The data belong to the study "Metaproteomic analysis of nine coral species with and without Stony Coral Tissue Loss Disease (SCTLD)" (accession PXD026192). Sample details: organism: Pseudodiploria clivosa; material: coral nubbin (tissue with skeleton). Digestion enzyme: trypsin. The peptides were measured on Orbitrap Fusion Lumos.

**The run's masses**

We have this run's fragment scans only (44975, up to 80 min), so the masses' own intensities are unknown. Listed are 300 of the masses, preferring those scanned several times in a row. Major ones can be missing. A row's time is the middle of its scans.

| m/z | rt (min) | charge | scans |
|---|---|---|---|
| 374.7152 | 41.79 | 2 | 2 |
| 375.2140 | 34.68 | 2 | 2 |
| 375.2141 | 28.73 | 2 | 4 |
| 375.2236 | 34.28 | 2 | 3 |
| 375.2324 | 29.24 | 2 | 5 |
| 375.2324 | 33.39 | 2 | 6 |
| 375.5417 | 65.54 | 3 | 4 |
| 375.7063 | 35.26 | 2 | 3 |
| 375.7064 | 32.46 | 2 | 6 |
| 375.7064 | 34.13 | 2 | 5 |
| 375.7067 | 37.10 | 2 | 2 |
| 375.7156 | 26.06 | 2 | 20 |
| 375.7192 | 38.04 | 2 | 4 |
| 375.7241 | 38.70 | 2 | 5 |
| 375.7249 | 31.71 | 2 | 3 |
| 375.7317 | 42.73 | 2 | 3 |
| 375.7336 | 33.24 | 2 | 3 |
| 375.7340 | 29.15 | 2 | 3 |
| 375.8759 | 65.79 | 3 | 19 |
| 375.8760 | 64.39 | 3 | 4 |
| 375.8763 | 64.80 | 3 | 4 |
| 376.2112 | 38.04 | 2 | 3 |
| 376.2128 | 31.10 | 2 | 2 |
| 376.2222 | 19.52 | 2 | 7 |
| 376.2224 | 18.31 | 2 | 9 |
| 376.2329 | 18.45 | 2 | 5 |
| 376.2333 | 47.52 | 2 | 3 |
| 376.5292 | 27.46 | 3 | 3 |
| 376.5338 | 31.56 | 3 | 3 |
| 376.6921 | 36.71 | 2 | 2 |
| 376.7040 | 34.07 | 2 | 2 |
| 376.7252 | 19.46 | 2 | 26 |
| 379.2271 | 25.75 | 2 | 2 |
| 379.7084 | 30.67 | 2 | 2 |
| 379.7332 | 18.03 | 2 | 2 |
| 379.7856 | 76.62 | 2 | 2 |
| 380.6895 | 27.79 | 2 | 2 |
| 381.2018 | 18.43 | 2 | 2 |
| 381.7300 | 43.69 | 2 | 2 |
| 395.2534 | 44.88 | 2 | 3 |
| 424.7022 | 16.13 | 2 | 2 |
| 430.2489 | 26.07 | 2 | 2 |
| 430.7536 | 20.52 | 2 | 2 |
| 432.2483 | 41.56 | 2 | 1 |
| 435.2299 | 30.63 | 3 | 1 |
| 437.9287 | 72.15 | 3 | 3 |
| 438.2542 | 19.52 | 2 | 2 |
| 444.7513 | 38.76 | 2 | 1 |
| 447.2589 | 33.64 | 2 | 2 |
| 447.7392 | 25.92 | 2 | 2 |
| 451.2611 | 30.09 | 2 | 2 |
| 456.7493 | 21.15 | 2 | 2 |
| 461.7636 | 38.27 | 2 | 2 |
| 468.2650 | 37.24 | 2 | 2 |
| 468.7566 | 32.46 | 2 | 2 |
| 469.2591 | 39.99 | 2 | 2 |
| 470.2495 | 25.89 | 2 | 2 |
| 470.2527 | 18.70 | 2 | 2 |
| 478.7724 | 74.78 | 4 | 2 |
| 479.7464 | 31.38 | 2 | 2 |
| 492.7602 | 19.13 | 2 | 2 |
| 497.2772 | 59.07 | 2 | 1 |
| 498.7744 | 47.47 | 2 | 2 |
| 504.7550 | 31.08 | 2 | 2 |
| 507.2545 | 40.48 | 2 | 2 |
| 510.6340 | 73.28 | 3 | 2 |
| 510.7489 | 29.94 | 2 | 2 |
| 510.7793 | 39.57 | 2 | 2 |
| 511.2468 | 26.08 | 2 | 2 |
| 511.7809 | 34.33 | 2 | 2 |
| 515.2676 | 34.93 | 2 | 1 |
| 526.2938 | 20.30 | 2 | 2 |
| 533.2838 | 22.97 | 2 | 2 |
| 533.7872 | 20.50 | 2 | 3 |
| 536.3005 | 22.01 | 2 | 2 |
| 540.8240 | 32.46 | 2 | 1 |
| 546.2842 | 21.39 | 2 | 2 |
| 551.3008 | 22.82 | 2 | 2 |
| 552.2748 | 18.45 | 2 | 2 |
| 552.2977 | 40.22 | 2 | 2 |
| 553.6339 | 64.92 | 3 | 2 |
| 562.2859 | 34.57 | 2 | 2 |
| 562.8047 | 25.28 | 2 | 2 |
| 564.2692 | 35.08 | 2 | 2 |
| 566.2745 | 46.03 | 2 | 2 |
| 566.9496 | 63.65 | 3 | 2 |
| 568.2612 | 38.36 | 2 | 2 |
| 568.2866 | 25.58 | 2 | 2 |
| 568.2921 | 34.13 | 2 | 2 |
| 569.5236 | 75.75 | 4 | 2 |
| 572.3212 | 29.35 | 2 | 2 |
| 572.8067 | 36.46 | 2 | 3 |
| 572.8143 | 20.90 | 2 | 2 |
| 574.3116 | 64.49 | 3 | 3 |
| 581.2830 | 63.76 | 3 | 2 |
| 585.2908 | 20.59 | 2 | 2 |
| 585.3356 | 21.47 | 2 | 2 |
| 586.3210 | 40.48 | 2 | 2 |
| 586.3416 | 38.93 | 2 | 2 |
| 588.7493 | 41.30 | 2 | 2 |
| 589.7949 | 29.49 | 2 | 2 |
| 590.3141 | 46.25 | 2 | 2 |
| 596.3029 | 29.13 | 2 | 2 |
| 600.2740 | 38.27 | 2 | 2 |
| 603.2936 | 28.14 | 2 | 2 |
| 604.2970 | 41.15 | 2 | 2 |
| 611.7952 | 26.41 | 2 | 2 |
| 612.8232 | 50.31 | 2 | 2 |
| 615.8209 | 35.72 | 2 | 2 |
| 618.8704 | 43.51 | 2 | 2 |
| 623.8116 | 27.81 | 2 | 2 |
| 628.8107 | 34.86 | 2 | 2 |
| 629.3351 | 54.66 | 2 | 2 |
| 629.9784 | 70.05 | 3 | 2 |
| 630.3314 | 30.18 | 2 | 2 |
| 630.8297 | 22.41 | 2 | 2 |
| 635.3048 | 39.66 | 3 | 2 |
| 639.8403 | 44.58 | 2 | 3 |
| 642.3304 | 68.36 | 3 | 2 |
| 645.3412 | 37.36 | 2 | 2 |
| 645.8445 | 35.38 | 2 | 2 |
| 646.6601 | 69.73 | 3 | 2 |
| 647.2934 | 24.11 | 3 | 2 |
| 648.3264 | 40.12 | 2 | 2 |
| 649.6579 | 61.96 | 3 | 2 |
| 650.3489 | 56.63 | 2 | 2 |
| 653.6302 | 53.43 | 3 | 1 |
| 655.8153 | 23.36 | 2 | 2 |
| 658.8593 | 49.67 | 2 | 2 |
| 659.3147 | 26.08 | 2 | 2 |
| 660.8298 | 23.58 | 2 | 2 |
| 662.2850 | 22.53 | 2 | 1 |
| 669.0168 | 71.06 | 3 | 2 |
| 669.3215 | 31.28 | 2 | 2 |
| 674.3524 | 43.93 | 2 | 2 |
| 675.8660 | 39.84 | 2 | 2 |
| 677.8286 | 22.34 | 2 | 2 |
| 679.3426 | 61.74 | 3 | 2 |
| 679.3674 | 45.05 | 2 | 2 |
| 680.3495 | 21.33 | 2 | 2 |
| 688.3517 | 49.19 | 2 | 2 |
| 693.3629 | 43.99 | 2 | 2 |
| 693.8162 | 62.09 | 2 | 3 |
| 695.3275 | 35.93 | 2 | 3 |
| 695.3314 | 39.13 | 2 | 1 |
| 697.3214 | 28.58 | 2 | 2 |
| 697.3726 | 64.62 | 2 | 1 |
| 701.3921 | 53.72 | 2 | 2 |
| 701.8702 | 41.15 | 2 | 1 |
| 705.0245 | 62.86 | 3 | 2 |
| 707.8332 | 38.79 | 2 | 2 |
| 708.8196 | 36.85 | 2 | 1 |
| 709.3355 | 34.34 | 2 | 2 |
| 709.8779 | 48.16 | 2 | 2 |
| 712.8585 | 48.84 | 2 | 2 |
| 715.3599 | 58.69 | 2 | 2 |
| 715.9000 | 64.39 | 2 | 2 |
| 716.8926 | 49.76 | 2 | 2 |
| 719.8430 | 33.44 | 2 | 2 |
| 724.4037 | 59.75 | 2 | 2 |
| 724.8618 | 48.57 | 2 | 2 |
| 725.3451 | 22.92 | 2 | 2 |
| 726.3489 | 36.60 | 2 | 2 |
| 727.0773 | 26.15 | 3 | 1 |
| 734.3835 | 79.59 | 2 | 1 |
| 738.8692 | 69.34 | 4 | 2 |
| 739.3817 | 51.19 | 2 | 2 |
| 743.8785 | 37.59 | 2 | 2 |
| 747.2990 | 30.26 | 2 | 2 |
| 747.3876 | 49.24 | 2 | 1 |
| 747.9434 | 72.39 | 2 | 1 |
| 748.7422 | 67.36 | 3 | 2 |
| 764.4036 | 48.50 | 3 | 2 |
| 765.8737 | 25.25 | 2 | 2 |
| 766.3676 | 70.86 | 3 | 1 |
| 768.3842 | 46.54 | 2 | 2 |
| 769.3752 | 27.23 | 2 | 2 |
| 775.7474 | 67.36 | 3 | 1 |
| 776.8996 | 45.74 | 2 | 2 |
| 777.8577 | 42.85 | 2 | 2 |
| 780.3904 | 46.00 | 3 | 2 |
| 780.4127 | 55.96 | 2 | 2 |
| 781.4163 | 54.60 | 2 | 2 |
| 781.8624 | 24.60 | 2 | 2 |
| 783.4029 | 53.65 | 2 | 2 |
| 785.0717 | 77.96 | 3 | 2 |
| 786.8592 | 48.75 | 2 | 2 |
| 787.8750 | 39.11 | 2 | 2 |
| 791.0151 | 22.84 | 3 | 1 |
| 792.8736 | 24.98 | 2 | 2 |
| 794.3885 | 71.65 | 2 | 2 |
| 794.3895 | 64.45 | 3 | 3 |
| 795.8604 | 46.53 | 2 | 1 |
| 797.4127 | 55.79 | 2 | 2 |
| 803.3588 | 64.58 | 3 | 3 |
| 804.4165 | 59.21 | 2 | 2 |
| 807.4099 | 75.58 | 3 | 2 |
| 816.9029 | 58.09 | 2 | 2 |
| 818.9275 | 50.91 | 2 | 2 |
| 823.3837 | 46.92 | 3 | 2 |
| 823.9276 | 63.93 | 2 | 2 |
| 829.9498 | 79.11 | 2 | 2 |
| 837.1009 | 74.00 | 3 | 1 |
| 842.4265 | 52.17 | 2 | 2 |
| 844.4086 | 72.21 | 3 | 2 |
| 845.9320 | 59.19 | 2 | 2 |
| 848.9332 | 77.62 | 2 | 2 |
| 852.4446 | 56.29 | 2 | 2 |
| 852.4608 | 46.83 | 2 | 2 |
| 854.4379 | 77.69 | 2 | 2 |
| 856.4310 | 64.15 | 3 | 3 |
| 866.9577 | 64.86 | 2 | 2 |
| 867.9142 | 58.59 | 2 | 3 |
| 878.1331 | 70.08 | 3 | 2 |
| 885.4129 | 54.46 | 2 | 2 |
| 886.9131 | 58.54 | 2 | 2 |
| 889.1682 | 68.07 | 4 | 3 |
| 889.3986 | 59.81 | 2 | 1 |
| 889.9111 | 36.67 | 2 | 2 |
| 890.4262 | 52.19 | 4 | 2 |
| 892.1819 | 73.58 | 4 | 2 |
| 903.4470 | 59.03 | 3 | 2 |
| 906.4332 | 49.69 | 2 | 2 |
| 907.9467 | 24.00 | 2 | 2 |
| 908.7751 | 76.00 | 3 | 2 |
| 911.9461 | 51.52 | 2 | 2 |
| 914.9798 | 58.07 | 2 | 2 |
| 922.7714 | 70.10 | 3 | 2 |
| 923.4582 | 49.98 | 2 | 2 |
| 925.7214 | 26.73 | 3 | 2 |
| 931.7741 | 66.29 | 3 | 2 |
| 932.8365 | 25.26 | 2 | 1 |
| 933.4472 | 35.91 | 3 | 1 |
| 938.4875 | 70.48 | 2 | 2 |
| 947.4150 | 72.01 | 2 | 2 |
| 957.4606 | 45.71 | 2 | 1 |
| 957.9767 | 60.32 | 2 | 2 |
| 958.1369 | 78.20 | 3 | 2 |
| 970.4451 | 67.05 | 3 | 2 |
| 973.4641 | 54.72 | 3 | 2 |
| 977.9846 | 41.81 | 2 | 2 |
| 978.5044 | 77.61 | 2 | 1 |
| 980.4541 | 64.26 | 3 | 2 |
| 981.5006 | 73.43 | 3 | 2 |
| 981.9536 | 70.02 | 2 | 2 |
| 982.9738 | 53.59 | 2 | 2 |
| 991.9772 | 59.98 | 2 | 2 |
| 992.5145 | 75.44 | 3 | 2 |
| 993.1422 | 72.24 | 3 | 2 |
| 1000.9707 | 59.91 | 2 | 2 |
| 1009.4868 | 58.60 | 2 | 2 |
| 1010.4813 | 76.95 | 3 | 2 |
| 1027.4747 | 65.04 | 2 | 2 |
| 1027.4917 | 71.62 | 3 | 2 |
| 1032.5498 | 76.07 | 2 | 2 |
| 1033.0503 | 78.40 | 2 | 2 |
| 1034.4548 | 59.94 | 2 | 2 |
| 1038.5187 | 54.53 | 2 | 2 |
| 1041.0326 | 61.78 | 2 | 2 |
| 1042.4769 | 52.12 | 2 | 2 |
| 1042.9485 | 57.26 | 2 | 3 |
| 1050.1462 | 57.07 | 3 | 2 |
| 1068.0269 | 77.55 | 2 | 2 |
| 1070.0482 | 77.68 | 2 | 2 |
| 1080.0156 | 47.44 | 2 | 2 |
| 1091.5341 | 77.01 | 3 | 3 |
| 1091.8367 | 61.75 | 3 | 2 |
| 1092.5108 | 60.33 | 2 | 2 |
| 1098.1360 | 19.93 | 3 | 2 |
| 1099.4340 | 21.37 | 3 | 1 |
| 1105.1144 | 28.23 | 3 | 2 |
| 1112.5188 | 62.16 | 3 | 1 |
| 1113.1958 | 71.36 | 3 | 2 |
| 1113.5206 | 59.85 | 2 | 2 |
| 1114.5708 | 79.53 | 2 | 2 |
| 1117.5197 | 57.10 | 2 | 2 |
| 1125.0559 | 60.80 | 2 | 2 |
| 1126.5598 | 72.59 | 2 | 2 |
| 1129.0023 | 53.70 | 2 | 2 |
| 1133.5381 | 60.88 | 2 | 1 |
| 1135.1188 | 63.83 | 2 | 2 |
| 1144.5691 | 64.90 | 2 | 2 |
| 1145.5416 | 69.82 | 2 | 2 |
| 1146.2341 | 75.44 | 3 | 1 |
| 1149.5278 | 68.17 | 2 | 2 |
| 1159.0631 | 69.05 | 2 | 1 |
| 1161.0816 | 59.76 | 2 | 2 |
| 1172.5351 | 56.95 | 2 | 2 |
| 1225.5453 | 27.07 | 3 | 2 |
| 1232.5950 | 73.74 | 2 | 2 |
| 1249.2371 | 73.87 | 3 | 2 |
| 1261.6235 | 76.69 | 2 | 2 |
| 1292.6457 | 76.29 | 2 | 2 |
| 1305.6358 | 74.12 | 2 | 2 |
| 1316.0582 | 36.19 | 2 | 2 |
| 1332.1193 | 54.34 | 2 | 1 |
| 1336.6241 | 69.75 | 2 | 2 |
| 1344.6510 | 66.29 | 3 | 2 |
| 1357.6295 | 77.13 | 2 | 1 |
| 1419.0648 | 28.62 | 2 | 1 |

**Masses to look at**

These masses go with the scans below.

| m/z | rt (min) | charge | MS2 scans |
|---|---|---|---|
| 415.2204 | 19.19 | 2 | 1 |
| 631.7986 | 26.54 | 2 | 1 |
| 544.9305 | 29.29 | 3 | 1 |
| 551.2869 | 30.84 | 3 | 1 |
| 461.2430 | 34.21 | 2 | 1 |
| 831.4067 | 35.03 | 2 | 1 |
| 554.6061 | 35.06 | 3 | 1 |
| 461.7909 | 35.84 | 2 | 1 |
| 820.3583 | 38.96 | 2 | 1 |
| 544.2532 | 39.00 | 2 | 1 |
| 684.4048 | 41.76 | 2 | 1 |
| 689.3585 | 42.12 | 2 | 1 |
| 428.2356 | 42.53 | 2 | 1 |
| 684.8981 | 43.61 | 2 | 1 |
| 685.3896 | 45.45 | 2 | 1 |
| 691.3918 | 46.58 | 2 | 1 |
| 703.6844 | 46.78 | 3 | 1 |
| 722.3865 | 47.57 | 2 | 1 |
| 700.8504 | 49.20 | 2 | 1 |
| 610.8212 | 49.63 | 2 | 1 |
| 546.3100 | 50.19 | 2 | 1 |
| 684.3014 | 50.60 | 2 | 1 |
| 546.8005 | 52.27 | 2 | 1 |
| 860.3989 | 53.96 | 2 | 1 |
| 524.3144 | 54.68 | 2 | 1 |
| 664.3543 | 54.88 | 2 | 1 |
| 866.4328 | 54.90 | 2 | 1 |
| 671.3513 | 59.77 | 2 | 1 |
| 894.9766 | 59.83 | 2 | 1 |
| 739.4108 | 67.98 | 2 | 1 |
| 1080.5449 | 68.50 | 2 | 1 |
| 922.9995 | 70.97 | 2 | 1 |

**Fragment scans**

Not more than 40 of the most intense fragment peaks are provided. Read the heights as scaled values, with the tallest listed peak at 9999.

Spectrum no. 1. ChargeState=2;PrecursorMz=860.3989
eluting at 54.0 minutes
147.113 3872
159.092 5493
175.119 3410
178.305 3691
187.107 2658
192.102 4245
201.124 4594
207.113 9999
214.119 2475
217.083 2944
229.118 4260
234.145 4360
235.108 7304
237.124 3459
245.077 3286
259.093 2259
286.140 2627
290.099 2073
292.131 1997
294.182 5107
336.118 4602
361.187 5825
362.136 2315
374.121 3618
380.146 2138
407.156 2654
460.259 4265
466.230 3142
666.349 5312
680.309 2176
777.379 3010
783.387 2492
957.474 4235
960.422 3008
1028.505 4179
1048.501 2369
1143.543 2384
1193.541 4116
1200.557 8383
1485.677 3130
Putative peptide: AYGN[Deamidated]LGN[Deamidated]AYQSLGDFK [almost certain]
Annotated peaks:
147.11,y1
201.12,internal SL
207.11,a2
229.12,internal N[Deamidated]L
235.11,b2
286.14,internal GN[Deamidated]L
292.13,b3
294.18,y2
336.12,internal YGN[Deamidated]
407.16,b4
466.23,y4
666.35,y6
777.38,y7-NH3
957.47,y8
1028.51,y9
1143.54,y10
1200.56,y11
1485.68,y14

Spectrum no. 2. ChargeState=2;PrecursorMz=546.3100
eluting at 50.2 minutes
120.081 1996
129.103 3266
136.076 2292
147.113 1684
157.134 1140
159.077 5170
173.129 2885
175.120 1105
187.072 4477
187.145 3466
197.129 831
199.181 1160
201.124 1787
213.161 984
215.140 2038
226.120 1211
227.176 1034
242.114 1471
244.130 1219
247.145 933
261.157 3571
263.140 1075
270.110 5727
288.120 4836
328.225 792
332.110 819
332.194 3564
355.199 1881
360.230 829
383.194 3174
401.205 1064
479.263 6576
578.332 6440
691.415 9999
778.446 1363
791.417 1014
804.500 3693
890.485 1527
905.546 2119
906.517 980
Putative peptide: DATILVFANK [almost certain]
Annotated peaks:
120.08,immonium F
129.10,y1-H2O
147.11,y1
159.08,a2
187.07,b2
187.15,internal TI-CO
197.13,internal TI-H2O
199.18,internal IL-CO
213.16,internal LV
215.14,internal TI
227.18,internal IL
244.13,y2-NH3
247.15,internal VF
261.16,y2
270.11,b3-H2O
288.12,b3
328.23,internal TIL
332.19,y3
360.23,internal LVF
383.19,b4-H2O
401.21,b4
479.26,y4
578.33,y5
691.42,y6
804.50,y7
905.55,y8

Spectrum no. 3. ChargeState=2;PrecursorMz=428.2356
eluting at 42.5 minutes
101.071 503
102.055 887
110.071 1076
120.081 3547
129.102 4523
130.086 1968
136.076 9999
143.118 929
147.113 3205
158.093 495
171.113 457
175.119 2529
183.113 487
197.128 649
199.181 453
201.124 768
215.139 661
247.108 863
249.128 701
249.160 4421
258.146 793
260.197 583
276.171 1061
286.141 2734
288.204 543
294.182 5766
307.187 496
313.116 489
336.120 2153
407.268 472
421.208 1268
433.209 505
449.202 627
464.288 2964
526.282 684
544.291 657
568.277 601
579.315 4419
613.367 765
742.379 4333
Putative peptide: LYDGLFK [almost certain]
Annotated peaks:
120.08,immonium F
129.10,y1-H2O
130.09,y1-NH3
136.08,immonium Y
143.12,internal GL-CO
147.11,y1
171.11,internal GL
249.16,a2
276.17,y2-H2O
286.14,internal DGL
294.18,y2
336.12,internal YDG
407.27,y3
421.21,a4
433.21,internal DGLF
449.20,b4
464.29,y4
579.32,y5
742.38,y6

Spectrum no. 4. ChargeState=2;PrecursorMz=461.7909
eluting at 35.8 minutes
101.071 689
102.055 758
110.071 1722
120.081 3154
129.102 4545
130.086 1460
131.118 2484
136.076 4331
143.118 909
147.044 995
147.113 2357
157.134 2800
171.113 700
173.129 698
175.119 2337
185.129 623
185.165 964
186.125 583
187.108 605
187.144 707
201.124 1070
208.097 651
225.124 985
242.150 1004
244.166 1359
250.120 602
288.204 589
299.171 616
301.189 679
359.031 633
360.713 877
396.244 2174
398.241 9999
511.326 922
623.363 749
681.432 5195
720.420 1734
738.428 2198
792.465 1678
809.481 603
Putative peptide: LQGLIPGPK [almost certain]
Annotated peaks:
101.07,immonium Q
129.10,y1-H2O
130.09,y1-NH3
147.11,y1
225.12,b2-NH3
242.15,b2
244.17,y2
299.17,b3
301.19,y3
398.24,y4
511.33,y5
681.43,y7
792.47,y8-NH3

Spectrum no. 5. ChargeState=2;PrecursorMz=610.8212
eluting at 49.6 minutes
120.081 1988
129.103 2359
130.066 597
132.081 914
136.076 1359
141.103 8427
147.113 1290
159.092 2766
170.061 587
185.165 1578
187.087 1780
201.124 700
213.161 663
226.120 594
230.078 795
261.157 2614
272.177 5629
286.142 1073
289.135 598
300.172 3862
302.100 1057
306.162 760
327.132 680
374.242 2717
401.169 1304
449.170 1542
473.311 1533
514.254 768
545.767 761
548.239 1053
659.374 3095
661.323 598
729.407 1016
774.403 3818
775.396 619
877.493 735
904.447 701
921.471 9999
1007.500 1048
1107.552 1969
Putative peptide: no confident match

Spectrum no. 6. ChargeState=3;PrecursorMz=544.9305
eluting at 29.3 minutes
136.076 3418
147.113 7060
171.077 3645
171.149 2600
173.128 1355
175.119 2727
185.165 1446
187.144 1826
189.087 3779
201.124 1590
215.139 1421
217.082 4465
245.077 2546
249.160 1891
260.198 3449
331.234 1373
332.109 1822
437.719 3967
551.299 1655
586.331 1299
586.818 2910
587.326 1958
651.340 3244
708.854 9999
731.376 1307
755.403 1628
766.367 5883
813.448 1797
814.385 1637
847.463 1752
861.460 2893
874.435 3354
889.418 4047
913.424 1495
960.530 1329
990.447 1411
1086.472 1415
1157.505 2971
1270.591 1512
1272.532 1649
Putative peptide: TDDEAVQREEEAIK [almost certain]
Annotated peaks:
147.11,y1
189.09,a2
217.08,b2
245.08,internal DE
260.20,y2
331.23,y3
332.11,b3
551.30,y9++
586.82,y10++
651.34,y11++
708.85,y12++
766.37,y13++

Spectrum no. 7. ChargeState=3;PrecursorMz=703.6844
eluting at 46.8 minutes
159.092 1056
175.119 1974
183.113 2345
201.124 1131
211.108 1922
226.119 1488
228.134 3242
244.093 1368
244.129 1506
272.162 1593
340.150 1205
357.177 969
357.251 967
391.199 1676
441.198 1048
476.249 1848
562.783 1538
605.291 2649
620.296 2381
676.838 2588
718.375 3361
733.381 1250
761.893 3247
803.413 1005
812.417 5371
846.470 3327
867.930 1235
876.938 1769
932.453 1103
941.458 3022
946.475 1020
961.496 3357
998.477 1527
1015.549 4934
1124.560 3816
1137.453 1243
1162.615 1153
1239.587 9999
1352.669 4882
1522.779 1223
Putative peptide: none found

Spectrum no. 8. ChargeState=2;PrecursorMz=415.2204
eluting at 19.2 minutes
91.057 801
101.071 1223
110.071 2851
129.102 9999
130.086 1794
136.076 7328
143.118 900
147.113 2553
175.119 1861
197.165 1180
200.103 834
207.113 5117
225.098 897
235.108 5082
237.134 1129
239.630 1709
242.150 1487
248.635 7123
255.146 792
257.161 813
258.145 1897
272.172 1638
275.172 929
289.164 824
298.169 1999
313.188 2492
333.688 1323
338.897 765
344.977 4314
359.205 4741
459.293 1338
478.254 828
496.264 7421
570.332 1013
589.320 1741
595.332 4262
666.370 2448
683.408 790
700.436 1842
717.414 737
Putative peptide: YAVHSPR [almost certain]
Annotated peaks:
110.07,immonium H
136.08,immonium Y
175.12,y1
207.11,a2
225.10,internal HS
235.11,b2
237.13,internal VH
239.63,y4-H2O++
248.64,y4++
255.15,y2-NH3
272.17,y2
289.16,y5-H2O++
298.17,y5++
333.69,y6++
359.21,y3
478.25,y4-H2O
496.26,y4
595.33,y5
666.37,y6

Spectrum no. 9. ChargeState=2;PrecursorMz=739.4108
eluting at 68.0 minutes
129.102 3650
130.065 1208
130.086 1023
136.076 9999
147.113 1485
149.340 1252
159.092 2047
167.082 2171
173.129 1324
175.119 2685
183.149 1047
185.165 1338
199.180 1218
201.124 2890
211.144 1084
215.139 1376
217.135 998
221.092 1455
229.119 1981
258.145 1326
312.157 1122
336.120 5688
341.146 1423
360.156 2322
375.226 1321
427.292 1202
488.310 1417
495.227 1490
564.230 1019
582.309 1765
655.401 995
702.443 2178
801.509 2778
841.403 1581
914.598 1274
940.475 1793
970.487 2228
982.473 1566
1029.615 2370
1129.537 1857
Putative peptide: YGN[Deamidated]LN[Deamidated]IVTLLVEK [almost certain]
Annotated peaks:
129.10,y1-H2O
130.09,y1-NH3
136.08,immonium Y
147.11,y1
173.13,internal VT-CO
201.12,internal VT
215.14,internal TL
221.09,b2
229.12,internal N[Deamidated]L
258.15,y2-H2O
336.12,b3
375.23,y3
427.29,internal IVTL
488.31,y4
564.23,b5
702.44,y6
801.51,y7
914.60,y8
1029.62,y9

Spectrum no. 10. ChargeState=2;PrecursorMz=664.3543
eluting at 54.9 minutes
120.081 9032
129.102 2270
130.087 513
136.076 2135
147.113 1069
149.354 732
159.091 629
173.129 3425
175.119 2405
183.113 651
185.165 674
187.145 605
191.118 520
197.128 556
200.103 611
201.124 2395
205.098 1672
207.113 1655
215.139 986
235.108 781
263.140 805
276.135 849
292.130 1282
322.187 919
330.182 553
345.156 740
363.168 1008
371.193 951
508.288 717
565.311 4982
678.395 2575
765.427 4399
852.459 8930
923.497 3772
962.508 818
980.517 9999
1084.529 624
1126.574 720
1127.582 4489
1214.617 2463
Putative peptide: LSFGASSLGSVFR [almost certain]
Annotated peaks:
120.08,immonium F
173.13,a2
175.12,y1
183.11,b2-H2O
201.12,b2
205.10,internal FG
207.11,internal SF-CO
235.11,internal SF
276.14,internal FGA
292.13,internal SFG
322.19,y2
330.18,b3-H2O
363.17,internal SFGA
508.29,y4
565.31,y5
678.40,y6
765.43,y7
852.46,y8
923.50,y9
962.51,y10-H2O
980.52,y10
1127.58,y11
1214.62,y12

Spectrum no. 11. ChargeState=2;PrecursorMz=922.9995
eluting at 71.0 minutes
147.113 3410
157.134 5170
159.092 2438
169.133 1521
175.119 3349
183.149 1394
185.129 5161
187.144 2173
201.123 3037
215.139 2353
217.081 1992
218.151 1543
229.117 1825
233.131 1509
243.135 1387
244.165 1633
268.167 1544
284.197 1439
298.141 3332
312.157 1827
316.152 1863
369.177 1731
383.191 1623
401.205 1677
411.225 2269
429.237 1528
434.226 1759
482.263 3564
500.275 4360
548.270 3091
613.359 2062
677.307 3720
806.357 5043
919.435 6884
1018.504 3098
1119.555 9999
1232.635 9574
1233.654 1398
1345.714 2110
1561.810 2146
Putative peptide: AIVDTIITIIEENSDAK [almost certain]
Annotated peaks:
147.11,y1
157.13,a2
185.13,b2
187.14,internal TI-CO
201.12,y2-NH3
215.14,internal TI
217.08,internal DT
218.15,y2
243.14,internal IE
284.20,b3
316.15,y3-NH3
429.24,internal IVDT
482.26,b5-H2O
500.28,b5
613.36,b6
1018.50,y9
1119.56,y10
1232.64,y11
1345.71,y12
1561.81,y14

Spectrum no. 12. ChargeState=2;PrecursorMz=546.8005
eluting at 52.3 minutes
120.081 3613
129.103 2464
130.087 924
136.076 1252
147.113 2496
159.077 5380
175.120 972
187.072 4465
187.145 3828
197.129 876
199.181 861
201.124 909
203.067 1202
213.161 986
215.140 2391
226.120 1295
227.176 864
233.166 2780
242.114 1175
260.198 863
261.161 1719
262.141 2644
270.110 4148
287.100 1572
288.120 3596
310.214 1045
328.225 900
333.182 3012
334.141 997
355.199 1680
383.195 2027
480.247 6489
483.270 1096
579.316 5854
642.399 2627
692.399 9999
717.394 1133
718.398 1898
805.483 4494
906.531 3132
Compared with scan 2, the neutral mass is about 0.98 Da heavier. Shared peaks include scan 2's b2, b3 and y1. Shifted by that mass: scan 2's y2 to 262.14, y3 to 333.18, y4 to 480.25, y5 to 579.32, y6 to 692.40.
Putative peptide: DATILVFAN[Deamidated]K [almost certain]
Annotated peaks:
120.08,immonium F
129.10,y1-H2O
130.09,y1-NH3
147.11,y1
159.08,a2
187.07,b2
187.15,internal TI-CO
197.13,internal TI-H2O
199.18,internal IL-CO
213.16,internal LV
215.14,internal TI
227.18,internal IL
262.14,y2
270.11,b3-H2O
288.12,b3
310.21,internal TIL-H2O
328.23,internal TIL
333.18,y3
334.14,internal FAN[Deamidated]
383.20,b4-H2O
480.25,y4
579.32,y5
692.40,y6
805.48,y7
906.53,y8

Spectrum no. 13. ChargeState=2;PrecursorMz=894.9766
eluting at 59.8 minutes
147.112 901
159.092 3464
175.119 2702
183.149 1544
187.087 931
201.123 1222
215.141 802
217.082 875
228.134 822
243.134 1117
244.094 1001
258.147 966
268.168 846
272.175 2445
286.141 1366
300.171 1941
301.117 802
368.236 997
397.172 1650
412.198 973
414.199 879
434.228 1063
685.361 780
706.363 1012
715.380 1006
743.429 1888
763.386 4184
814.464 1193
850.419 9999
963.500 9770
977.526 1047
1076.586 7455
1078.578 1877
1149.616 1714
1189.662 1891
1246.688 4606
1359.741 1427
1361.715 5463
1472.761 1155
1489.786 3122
Putative peptide: LWQDGLLLSGAQNFAR [almost certain]
Annotated peaks:
159.09,immonium W
175.12,y1
201.12,internal LS
244.09,internal QD
258.15,internal LSG
272.18,a2
286.14,internal DGL
300.17,b2
301.12,internal QDG
414.20,internal QDGL
706.36,y6
763.39,y7
850.42,y8
963.50,y9
1076.59,y10
1189.66,y11
1246.69,y12
1361.72,y13
1472.76,y14-NH3
1489.79,y14

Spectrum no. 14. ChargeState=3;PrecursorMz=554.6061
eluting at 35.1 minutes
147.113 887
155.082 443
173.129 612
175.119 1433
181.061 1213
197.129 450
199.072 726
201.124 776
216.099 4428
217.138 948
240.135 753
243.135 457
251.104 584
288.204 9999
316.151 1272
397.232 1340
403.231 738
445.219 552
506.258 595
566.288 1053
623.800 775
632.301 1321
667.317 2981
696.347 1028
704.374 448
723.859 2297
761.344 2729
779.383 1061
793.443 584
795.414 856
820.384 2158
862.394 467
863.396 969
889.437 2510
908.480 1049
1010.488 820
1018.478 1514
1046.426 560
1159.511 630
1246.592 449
Putative peptide: not identified

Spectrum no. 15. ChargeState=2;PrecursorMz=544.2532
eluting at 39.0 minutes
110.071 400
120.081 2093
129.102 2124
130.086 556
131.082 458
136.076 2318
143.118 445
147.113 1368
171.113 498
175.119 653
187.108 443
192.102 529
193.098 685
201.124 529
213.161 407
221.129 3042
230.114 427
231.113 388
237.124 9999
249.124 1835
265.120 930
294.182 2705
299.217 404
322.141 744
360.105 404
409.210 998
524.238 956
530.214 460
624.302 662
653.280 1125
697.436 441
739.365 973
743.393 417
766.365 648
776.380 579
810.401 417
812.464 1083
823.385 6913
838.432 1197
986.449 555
Putative peptide: TYGLEN[Deamidated]DFK [almost certain]
Annotated peaks:
120.08,immonium F
129.10,y1-H2O
130.09,y1-NH3
136.08,immonium Y
143.12,internal GL-CO
147.11,y1
171.11,internal GL
237.12,a2
265.12,b2
294.18,y2
322.14,b3
360.11,internal EN[Deamidated]D
409.21,y3
524.24,y4
653.28,y5
766.37,y6
823.39,y7
986.45,y8

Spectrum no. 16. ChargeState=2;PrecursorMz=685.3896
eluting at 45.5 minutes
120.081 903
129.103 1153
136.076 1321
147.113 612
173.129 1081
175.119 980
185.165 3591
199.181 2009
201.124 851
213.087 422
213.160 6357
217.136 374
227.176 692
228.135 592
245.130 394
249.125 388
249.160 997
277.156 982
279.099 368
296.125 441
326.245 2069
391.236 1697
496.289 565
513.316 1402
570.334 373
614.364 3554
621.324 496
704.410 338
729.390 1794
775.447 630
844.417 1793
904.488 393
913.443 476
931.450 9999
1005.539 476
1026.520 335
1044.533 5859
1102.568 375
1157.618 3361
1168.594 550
Putative peptide: LVIISN[Deamidated]N[Deamidated]TPQLR [almost certain]
Annotated peaks:
173.13,internal IS-CO
175.12,y1
185.17,a2
199.18,internal II-CO
201.12,internal IS
213.16,b2
227.18,internal II
326.25,b3
496.29,y4-NH3
513.32,y4
614.36,y5
729.39,y6
844.42,y7
913.44,y8-H2O
931.45,y8
1026.52,y9-H2O
1044.53,y9
1157.62,y10

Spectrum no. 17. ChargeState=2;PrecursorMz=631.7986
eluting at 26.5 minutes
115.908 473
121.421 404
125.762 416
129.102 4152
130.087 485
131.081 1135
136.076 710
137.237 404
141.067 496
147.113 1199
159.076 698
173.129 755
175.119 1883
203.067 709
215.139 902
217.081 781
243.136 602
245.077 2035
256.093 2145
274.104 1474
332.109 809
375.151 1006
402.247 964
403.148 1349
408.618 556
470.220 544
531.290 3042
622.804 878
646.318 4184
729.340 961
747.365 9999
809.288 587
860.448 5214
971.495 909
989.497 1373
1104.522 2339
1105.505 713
Putative peptide: ASDELTDEQVR [almost certain]
Annotated peaks:
131.08,a2
141.07,b2-H2O
159.08,b2
175.12,y1
203.07,internal SD
215.14,internal LT
217.08,internal TD
243.14,internal EL
245.08,internal DE
256.09,b3-H2O
274.10,b3
332.11,internal SDE
375.15,a4
402.25,y3
403.15,b4
531.29,y4
646.32,y5
747.37,y6
860.45,y7
989.50,y8
1104.52,y9

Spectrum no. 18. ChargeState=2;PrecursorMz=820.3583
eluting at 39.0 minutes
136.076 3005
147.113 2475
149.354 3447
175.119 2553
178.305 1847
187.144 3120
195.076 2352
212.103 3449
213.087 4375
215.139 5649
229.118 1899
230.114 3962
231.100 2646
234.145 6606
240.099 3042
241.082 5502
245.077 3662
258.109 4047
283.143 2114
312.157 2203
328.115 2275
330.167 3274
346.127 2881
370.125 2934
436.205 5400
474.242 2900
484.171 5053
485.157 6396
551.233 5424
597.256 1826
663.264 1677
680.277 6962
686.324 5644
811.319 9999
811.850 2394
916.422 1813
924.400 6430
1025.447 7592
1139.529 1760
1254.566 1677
Putative peptide: QEEDLTLMEDSN[Deamidated]SK [almost certain]
Annotated peaks:
147.11,y1
187.14,internal LT-CO
215.14,internal LT
229.12,internal DL
230.11,a2
234.15,y2
240.10,b2-H2O
241.08,b2-NH3
245.08,internal ED
258.11,b2
312.16,internal DLT-H2O
330.17,internal DLT
370.13,b3-NH3
436.21,y4
484.17,b4-H2O
485.16,b4-NH3
551.23,y5
597.26,b5-H2O
680.28,y6
811.32,y7
811.85,prec-NH3++
924.40,y8
1025.45,y9

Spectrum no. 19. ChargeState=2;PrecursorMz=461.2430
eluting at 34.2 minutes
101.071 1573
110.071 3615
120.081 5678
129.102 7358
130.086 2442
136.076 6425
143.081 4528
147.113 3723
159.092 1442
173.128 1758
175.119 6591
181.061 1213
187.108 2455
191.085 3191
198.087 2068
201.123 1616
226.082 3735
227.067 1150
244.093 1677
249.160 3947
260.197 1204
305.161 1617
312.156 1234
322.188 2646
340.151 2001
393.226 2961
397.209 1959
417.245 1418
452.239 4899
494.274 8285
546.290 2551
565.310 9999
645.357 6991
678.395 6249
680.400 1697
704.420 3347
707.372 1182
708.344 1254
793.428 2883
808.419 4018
Putative peptide: QDLATAFR [almost certain]
Annotated peaks:
101.07,a1
120.08,immonium F
175.12,y1
226.08,b2-H2O
227.07,b2-NH3
244.09,b2
305.16,y2-NH3
322.19,y2
340.15,b3-NH3
393.23,y3
452.24,prec-H2O++
494.27,y4
565.31,y5
678.40,y6
793.43,y7

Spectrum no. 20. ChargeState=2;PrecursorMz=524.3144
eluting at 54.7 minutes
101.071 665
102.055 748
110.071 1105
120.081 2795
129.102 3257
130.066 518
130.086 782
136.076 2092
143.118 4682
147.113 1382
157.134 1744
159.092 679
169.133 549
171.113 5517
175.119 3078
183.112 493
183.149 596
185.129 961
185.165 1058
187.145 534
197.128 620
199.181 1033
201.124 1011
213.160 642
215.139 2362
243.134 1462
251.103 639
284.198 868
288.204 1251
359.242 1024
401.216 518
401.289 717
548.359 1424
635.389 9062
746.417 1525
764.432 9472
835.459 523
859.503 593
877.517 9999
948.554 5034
Putative peptide: VALESFLLR [almost certain]
Annotated peaks:
102.06,immonium E
120.08,immonium F
143.12,a2
157.13,internal AL-CO
171.11,b2
175.12,y1
185.13,internal AL
215.14,internal LE-CO
243.13,internal LE
284.20,b3
288.20,y2
401.29,y3
548.36,y4
635.39,y5
746.42,y6-H2O
764.43,y6
859.50,y7-H2O
877.52,y7
948.55,y8

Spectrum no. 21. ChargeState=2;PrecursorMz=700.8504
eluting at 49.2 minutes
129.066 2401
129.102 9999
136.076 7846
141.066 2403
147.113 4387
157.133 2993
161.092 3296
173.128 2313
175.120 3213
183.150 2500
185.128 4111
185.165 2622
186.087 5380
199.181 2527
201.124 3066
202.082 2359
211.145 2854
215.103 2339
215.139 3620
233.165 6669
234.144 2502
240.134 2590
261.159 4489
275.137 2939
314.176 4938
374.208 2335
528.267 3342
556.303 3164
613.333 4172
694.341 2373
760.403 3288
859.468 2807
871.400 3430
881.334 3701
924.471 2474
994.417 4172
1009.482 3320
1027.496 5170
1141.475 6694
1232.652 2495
Putative peptide: LAEVDVDEVGVGGAA [almost certain]
Annotated peaks:
157.13,a2
161.09,y2
185.13,b2
186.09,internal GGA
275.14,y4
314.18,b3
374.21,y5
528.27,b5
871.40,b8
1009.48,b10-H2O
1027.50,b10

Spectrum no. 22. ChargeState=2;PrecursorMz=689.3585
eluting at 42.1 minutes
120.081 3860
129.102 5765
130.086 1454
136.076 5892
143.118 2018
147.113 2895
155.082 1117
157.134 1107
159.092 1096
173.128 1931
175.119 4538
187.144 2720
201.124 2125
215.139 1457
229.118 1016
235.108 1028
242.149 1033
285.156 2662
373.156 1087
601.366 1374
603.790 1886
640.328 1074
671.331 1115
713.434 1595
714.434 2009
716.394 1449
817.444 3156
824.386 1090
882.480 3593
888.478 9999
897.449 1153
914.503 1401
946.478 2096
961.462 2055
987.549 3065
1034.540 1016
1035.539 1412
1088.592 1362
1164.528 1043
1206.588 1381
Putative peptide: MGTTVATN[Deamidated]ALLER [almost certain]
Annotated peaks:
175.12,y1
373.16,b4-H2O
601.37,y5
716.39,y6
817.44,y7
888.48,y8
961.46,b10
987.55,y9
1088.59,y10

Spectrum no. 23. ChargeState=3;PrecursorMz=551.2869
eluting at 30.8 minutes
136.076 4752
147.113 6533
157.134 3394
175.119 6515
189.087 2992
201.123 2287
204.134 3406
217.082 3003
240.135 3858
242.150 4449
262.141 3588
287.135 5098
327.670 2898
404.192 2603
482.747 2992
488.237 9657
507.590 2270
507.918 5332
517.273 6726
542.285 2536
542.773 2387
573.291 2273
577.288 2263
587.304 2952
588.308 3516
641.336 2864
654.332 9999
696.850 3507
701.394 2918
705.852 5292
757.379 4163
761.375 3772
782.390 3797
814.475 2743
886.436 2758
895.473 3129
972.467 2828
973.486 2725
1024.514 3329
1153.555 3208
Putative peptide: LQEKEELQHLNDR [almost certain]
Annotated peaks:
175.12,y1
242.15,b2
327.67,y5++
404.19,y3
517.27,y4
577.29,y9++
641.34,y10++
654.33,y5
696.85,y11-H2O++
705.85,y11++
757.38,b6
761.38,y12-NH3++
782.39,y6
895.47,y7
1024.51,y8
1153.56,y9

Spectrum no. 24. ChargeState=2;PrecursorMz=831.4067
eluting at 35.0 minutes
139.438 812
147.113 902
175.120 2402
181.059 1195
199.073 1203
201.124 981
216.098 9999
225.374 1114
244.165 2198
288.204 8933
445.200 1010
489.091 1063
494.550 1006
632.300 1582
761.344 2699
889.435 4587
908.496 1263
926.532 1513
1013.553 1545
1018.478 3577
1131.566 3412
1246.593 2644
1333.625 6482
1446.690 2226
Putative peptide: not identified

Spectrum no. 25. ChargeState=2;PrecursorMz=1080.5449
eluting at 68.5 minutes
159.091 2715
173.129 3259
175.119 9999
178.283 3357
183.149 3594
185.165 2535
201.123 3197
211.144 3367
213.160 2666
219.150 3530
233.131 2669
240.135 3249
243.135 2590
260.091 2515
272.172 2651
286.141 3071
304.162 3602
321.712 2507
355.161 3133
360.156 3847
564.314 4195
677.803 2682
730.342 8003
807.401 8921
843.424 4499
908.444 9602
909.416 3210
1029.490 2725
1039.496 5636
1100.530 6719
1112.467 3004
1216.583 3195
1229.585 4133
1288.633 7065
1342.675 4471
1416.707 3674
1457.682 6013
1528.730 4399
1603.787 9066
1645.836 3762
Putative peptide: VFQGSLADIEAWLPEAEER [highly likely]
Annotated peaks:
159.09,immonium W
175.12,y1
219.15,a2
304.16,y2
730.34,y6
843.42,y7
1029.49,y8
1100.53,y9
1229.59,y10
1342.68,y11
1457.68,y12
1528.73,y13

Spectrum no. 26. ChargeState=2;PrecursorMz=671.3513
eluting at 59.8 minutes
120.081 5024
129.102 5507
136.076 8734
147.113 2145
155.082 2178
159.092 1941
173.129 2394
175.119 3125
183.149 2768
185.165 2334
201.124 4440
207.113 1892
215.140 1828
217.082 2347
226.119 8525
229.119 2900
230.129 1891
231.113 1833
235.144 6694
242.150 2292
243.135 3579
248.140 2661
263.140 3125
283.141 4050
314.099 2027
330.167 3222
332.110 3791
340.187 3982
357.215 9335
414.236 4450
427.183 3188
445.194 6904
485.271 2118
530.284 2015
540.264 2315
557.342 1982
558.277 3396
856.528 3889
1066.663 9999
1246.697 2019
Putative peptide: IDSELLDAAGPQL [almost certain]
Annotated peaks:
201.12,a2
226.12,internal AGP
229.12,b2
242.15,y2-H2O
243.14,y2-NH3
283.14,internal GPQ
314.10,internal DSE-H2O
330.17,internal SEL
332.11,internal DSE
340.19,y3-NH3
357.22,y3
414.24,y4
427.18,b4-H2O
445.19,b4
485.27,y5
530.28,a5
540.26,b5-H2O
558.28,b5

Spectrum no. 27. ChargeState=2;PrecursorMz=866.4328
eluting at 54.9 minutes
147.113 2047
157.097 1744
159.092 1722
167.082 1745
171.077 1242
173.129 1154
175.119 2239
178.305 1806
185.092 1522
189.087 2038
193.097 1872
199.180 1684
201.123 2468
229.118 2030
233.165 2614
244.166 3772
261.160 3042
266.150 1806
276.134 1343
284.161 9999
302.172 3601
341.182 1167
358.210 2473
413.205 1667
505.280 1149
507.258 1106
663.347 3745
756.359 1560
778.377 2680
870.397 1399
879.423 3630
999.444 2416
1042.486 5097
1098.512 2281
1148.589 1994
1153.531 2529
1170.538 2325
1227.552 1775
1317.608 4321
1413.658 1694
Putative peptide: TSLLFQYTDGTFNPK [almost certain]
Annotated peaks:
147.11,y1
171.08,b2-H2O
173.13,internal SL-CO
189.09,b2
201.12,internal SL
233.17,internal LF-CO
244.17,y2
261.16,internal LF
276.13,internal FQ
284.16,b3-H2O
302.17,b3
341.18,y3-NH3
358.21,y3
505.28,y4
663.35,y6
778.38,y7
879.42,y8
1042.49,y9
1170.54,y10
1317.61,y11
1413.66,y12-NH3

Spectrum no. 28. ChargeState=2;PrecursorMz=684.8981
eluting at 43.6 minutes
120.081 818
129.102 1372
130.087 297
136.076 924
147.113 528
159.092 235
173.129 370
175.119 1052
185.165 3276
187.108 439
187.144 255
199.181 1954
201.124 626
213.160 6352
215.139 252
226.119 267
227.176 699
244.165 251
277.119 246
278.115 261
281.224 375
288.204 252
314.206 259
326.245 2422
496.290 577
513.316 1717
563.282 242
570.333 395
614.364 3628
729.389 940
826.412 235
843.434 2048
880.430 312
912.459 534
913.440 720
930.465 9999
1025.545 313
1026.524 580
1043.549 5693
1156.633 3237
Relative to scan 16, this peptide measures about 0.98 Da lighter. Recurring here: that scan's b2, b3, y1, y4, y5 and y6. Shifted by that mass: scan 16's y7 to 843.43, y8 to 930.47, y9 to 1043.55, y10 to 1156.63.
Putative peptide: LVIISNN[Deamidated]TPQLR [almost certain]
Annotated peaks:
173.13,internal IS-CO
175.12,y1
185.17,a2
199.18,internal II-CO
201.12,internal IS
213.16,b2
226.12,internal PQ
227.18,internal II
288.20,y2
314.21,internal IIS
326.25,b3
496.29,y4-NH3
513.32,y4
614.36,y5
729.39,y6
826.41,y7-NH3
843.43,y7
912.46,y8-H2O
913.44,y8-NH3
930.47,y8
1025.55,y9-H2O
1026.52,y9-NH3
1043.55,y9
1156.63,y10

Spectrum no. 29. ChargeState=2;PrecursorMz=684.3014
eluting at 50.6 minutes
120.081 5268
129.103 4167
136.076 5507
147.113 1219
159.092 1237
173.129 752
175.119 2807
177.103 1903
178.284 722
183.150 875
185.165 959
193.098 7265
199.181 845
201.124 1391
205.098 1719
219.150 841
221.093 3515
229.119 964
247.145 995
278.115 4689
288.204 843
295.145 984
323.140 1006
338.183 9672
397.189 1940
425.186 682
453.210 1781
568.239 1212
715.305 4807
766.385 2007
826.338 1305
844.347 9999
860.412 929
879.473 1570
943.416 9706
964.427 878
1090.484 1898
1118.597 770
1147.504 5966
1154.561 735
Putative peptide: GYGFVEFDDYR [almost certain]
Annotated peaks:
120.08,immonium F
136.08,immonium Y
175.12,y1
177.10,internal GF-CO
193.10,a2
201.12,internal VE-CO
205.10,internal GF
219.15,internal FV-CO
221.09,b2
229.12,internal VE
247.15,internal FV
278.12,b3
338.18,y2
397.19,a4
425.19,b4
453.21,y3
568.24,y4
715.31,y5
826.34,y6-H2O
844.35,y6
943.42,y7
1090.48,y8
1147.50,y9

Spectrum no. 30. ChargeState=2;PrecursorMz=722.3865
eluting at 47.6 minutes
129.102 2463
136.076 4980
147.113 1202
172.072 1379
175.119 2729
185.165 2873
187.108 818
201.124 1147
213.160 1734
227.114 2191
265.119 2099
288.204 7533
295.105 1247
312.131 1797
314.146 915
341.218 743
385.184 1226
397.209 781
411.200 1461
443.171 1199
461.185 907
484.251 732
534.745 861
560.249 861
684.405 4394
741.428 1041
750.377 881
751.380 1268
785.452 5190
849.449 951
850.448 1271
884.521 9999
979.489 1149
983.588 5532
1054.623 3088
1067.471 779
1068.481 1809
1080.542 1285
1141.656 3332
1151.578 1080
Putative peptide: GGGMSAVVTPIADIR [almost certain]
Annotated peaks:
172.07,b3
175.12,y1
201.12,internal VT
288.20,y2
397.21,internal PIAD
443.17,b6-H2O
461.19,b6
560.25,b7
684.41,y6
785.45,y7
884.52,y8
983.59,y9
1054.62,y10
1141.66,y11

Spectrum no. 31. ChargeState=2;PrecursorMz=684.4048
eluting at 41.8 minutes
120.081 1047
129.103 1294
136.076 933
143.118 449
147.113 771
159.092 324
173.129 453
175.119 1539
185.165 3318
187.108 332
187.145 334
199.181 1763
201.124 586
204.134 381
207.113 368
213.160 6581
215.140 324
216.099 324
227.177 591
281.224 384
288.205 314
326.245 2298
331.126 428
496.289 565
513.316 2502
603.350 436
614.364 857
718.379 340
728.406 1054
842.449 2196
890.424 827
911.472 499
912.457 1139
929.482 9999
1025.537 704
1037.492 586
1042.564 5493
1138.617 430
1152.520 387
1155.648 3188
Against scan 28, this peptide measures about 0.99 Da lighter. Recurring here: scan 28's b2, b3, y1, y2, y4 and y5. Shifted by that mass: scan 28's y6 to 728.41, y7 to 842.45, y8 to 929.48, y9 to 1042.56, y10 to 1155.65.
Putative peptide: LVIISNNTPQLR [almost certain]
Annotated peaks:
173.13,internal IS-CO
175.12,y1
185.17,a2
199.18,internal II-CO
201.12,internal IS
213.16,b2
216.10,internal NT
227.18,internal II
288.21,y2
326.25,b3
496.29,y4-NH3
513.32,y4
614.36,y5
728.41,y6
842.45,y7
911.47,y8-H2O
912.46,y8-NH3
929.48,y8
1025.54,y9-NH3
1042.56,y9
1138.62,y10-NH3
1155.65,y10

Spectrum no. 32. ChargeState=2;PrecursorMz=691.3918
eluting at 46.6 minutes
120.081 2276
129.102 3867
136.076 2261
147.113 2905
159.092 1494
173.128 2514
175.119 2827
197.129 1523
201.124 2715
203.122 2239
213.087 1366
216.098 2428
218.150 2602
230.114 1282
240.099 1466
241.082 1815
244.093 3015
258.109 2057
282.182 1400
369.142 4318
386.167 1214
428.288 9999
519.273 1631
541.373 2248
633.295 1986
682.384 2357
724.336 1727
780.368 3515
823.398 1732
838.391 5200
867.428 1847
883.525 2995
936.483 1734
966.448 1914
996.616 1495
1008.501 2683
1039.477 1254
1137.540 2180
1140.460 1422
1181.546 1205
Putative peptide: QQ[Deamidated]QLDQVLPLAK [highly likely]; alternatively Q[Deamidated]QQLDQVLPLAK [less likely]
Annotated peaks, assuming the first:
129.10,y1-H2O
147.11,y1
201.12,y2-NH3
216.10,internal DQ-CO
218.15,y2
230.11,a2
240.10,b2-H2O
241.08,b2-NH3
244.09,internal DQ
258.11,b2
282.18,internal PLA
369.14,b3-NH3
386.17,b3
428.29,y4
541.37,y5
682.38,prec-H2O++
823.40,b7-H2O
883.53,y8
936.48,b8-H2O
996.62,y9

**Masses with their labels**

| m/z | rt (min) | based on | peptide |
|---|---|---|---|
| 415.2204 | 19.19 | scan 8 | YAVHSPR |
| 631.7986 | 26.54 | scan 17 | ASDELTDEQVR |
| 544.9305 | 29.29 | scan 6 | TDDEAVQREEEAIK |
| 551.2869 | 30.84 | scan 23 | LQEKEELQHLNDR |
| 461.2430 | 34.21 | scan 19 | QDLATAFR |
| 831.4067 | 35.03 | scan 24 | unknown |
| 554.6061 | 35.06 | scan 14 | unknown |
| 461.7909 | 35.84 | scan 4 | LQGLIPGPK |
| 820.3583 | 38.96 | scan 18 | QEEDLTLMEDSN[Deamidated]SK |
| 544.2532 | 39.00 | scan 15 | TYGLEN[Deamidated]DFK |
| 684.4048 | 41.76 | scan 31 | LVIISNNTPQLR |
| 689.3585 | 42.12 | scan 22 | MGTTVATN[Deamidated]ALLER |
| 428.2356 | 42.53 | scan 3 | LYDGLFK |
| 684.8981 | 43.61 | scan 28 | LVIISNN[Deamidated]TPQLR |
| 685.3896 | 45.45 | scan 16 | LVIISN[Deamidated]N[Deamidated]TPQLR |
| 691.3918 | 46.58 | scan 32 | QQ[Deamidated]QLDQVLPLAK (site uncertain) |
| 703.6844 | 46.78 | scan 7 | unknown |
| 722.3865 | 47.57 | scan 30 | GGGMSAVVTPIADIR |
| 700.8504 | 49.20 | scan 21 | LAEVDVDEVGVGGAA |
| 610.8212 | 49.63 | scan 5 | unknown |
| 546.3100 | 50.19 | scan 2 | DATILVFANK |
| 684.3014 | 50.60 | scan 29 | GYGFVEFDDYR |
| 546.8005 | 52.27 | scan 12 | DATILVFAN[Deamidated]K |
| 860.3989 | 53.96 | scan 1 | AYGN[Deamidated]LGN[Deamidated]AYQSLGDFK |
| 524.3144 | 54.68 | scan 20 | VALESFLLR |
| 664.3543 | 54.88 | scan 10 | LSFGASSLGSVFR |
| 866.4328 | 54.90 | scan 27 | TSLLFQYTDGTFNPK |
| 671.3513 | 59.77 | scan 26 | IDSELLDAAGPQL |
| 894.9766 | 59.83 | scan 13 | LWQDGLLLSGAQNFAR |
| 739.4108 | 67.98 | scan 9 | YGN[Deamidated]LN[Deamidated]IVTLLVEK |
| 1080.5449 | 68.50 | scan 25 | VFQGSLADIEAWLPEAEER |
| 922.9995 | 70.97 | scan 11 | AIVDTIITIIEENSDAK |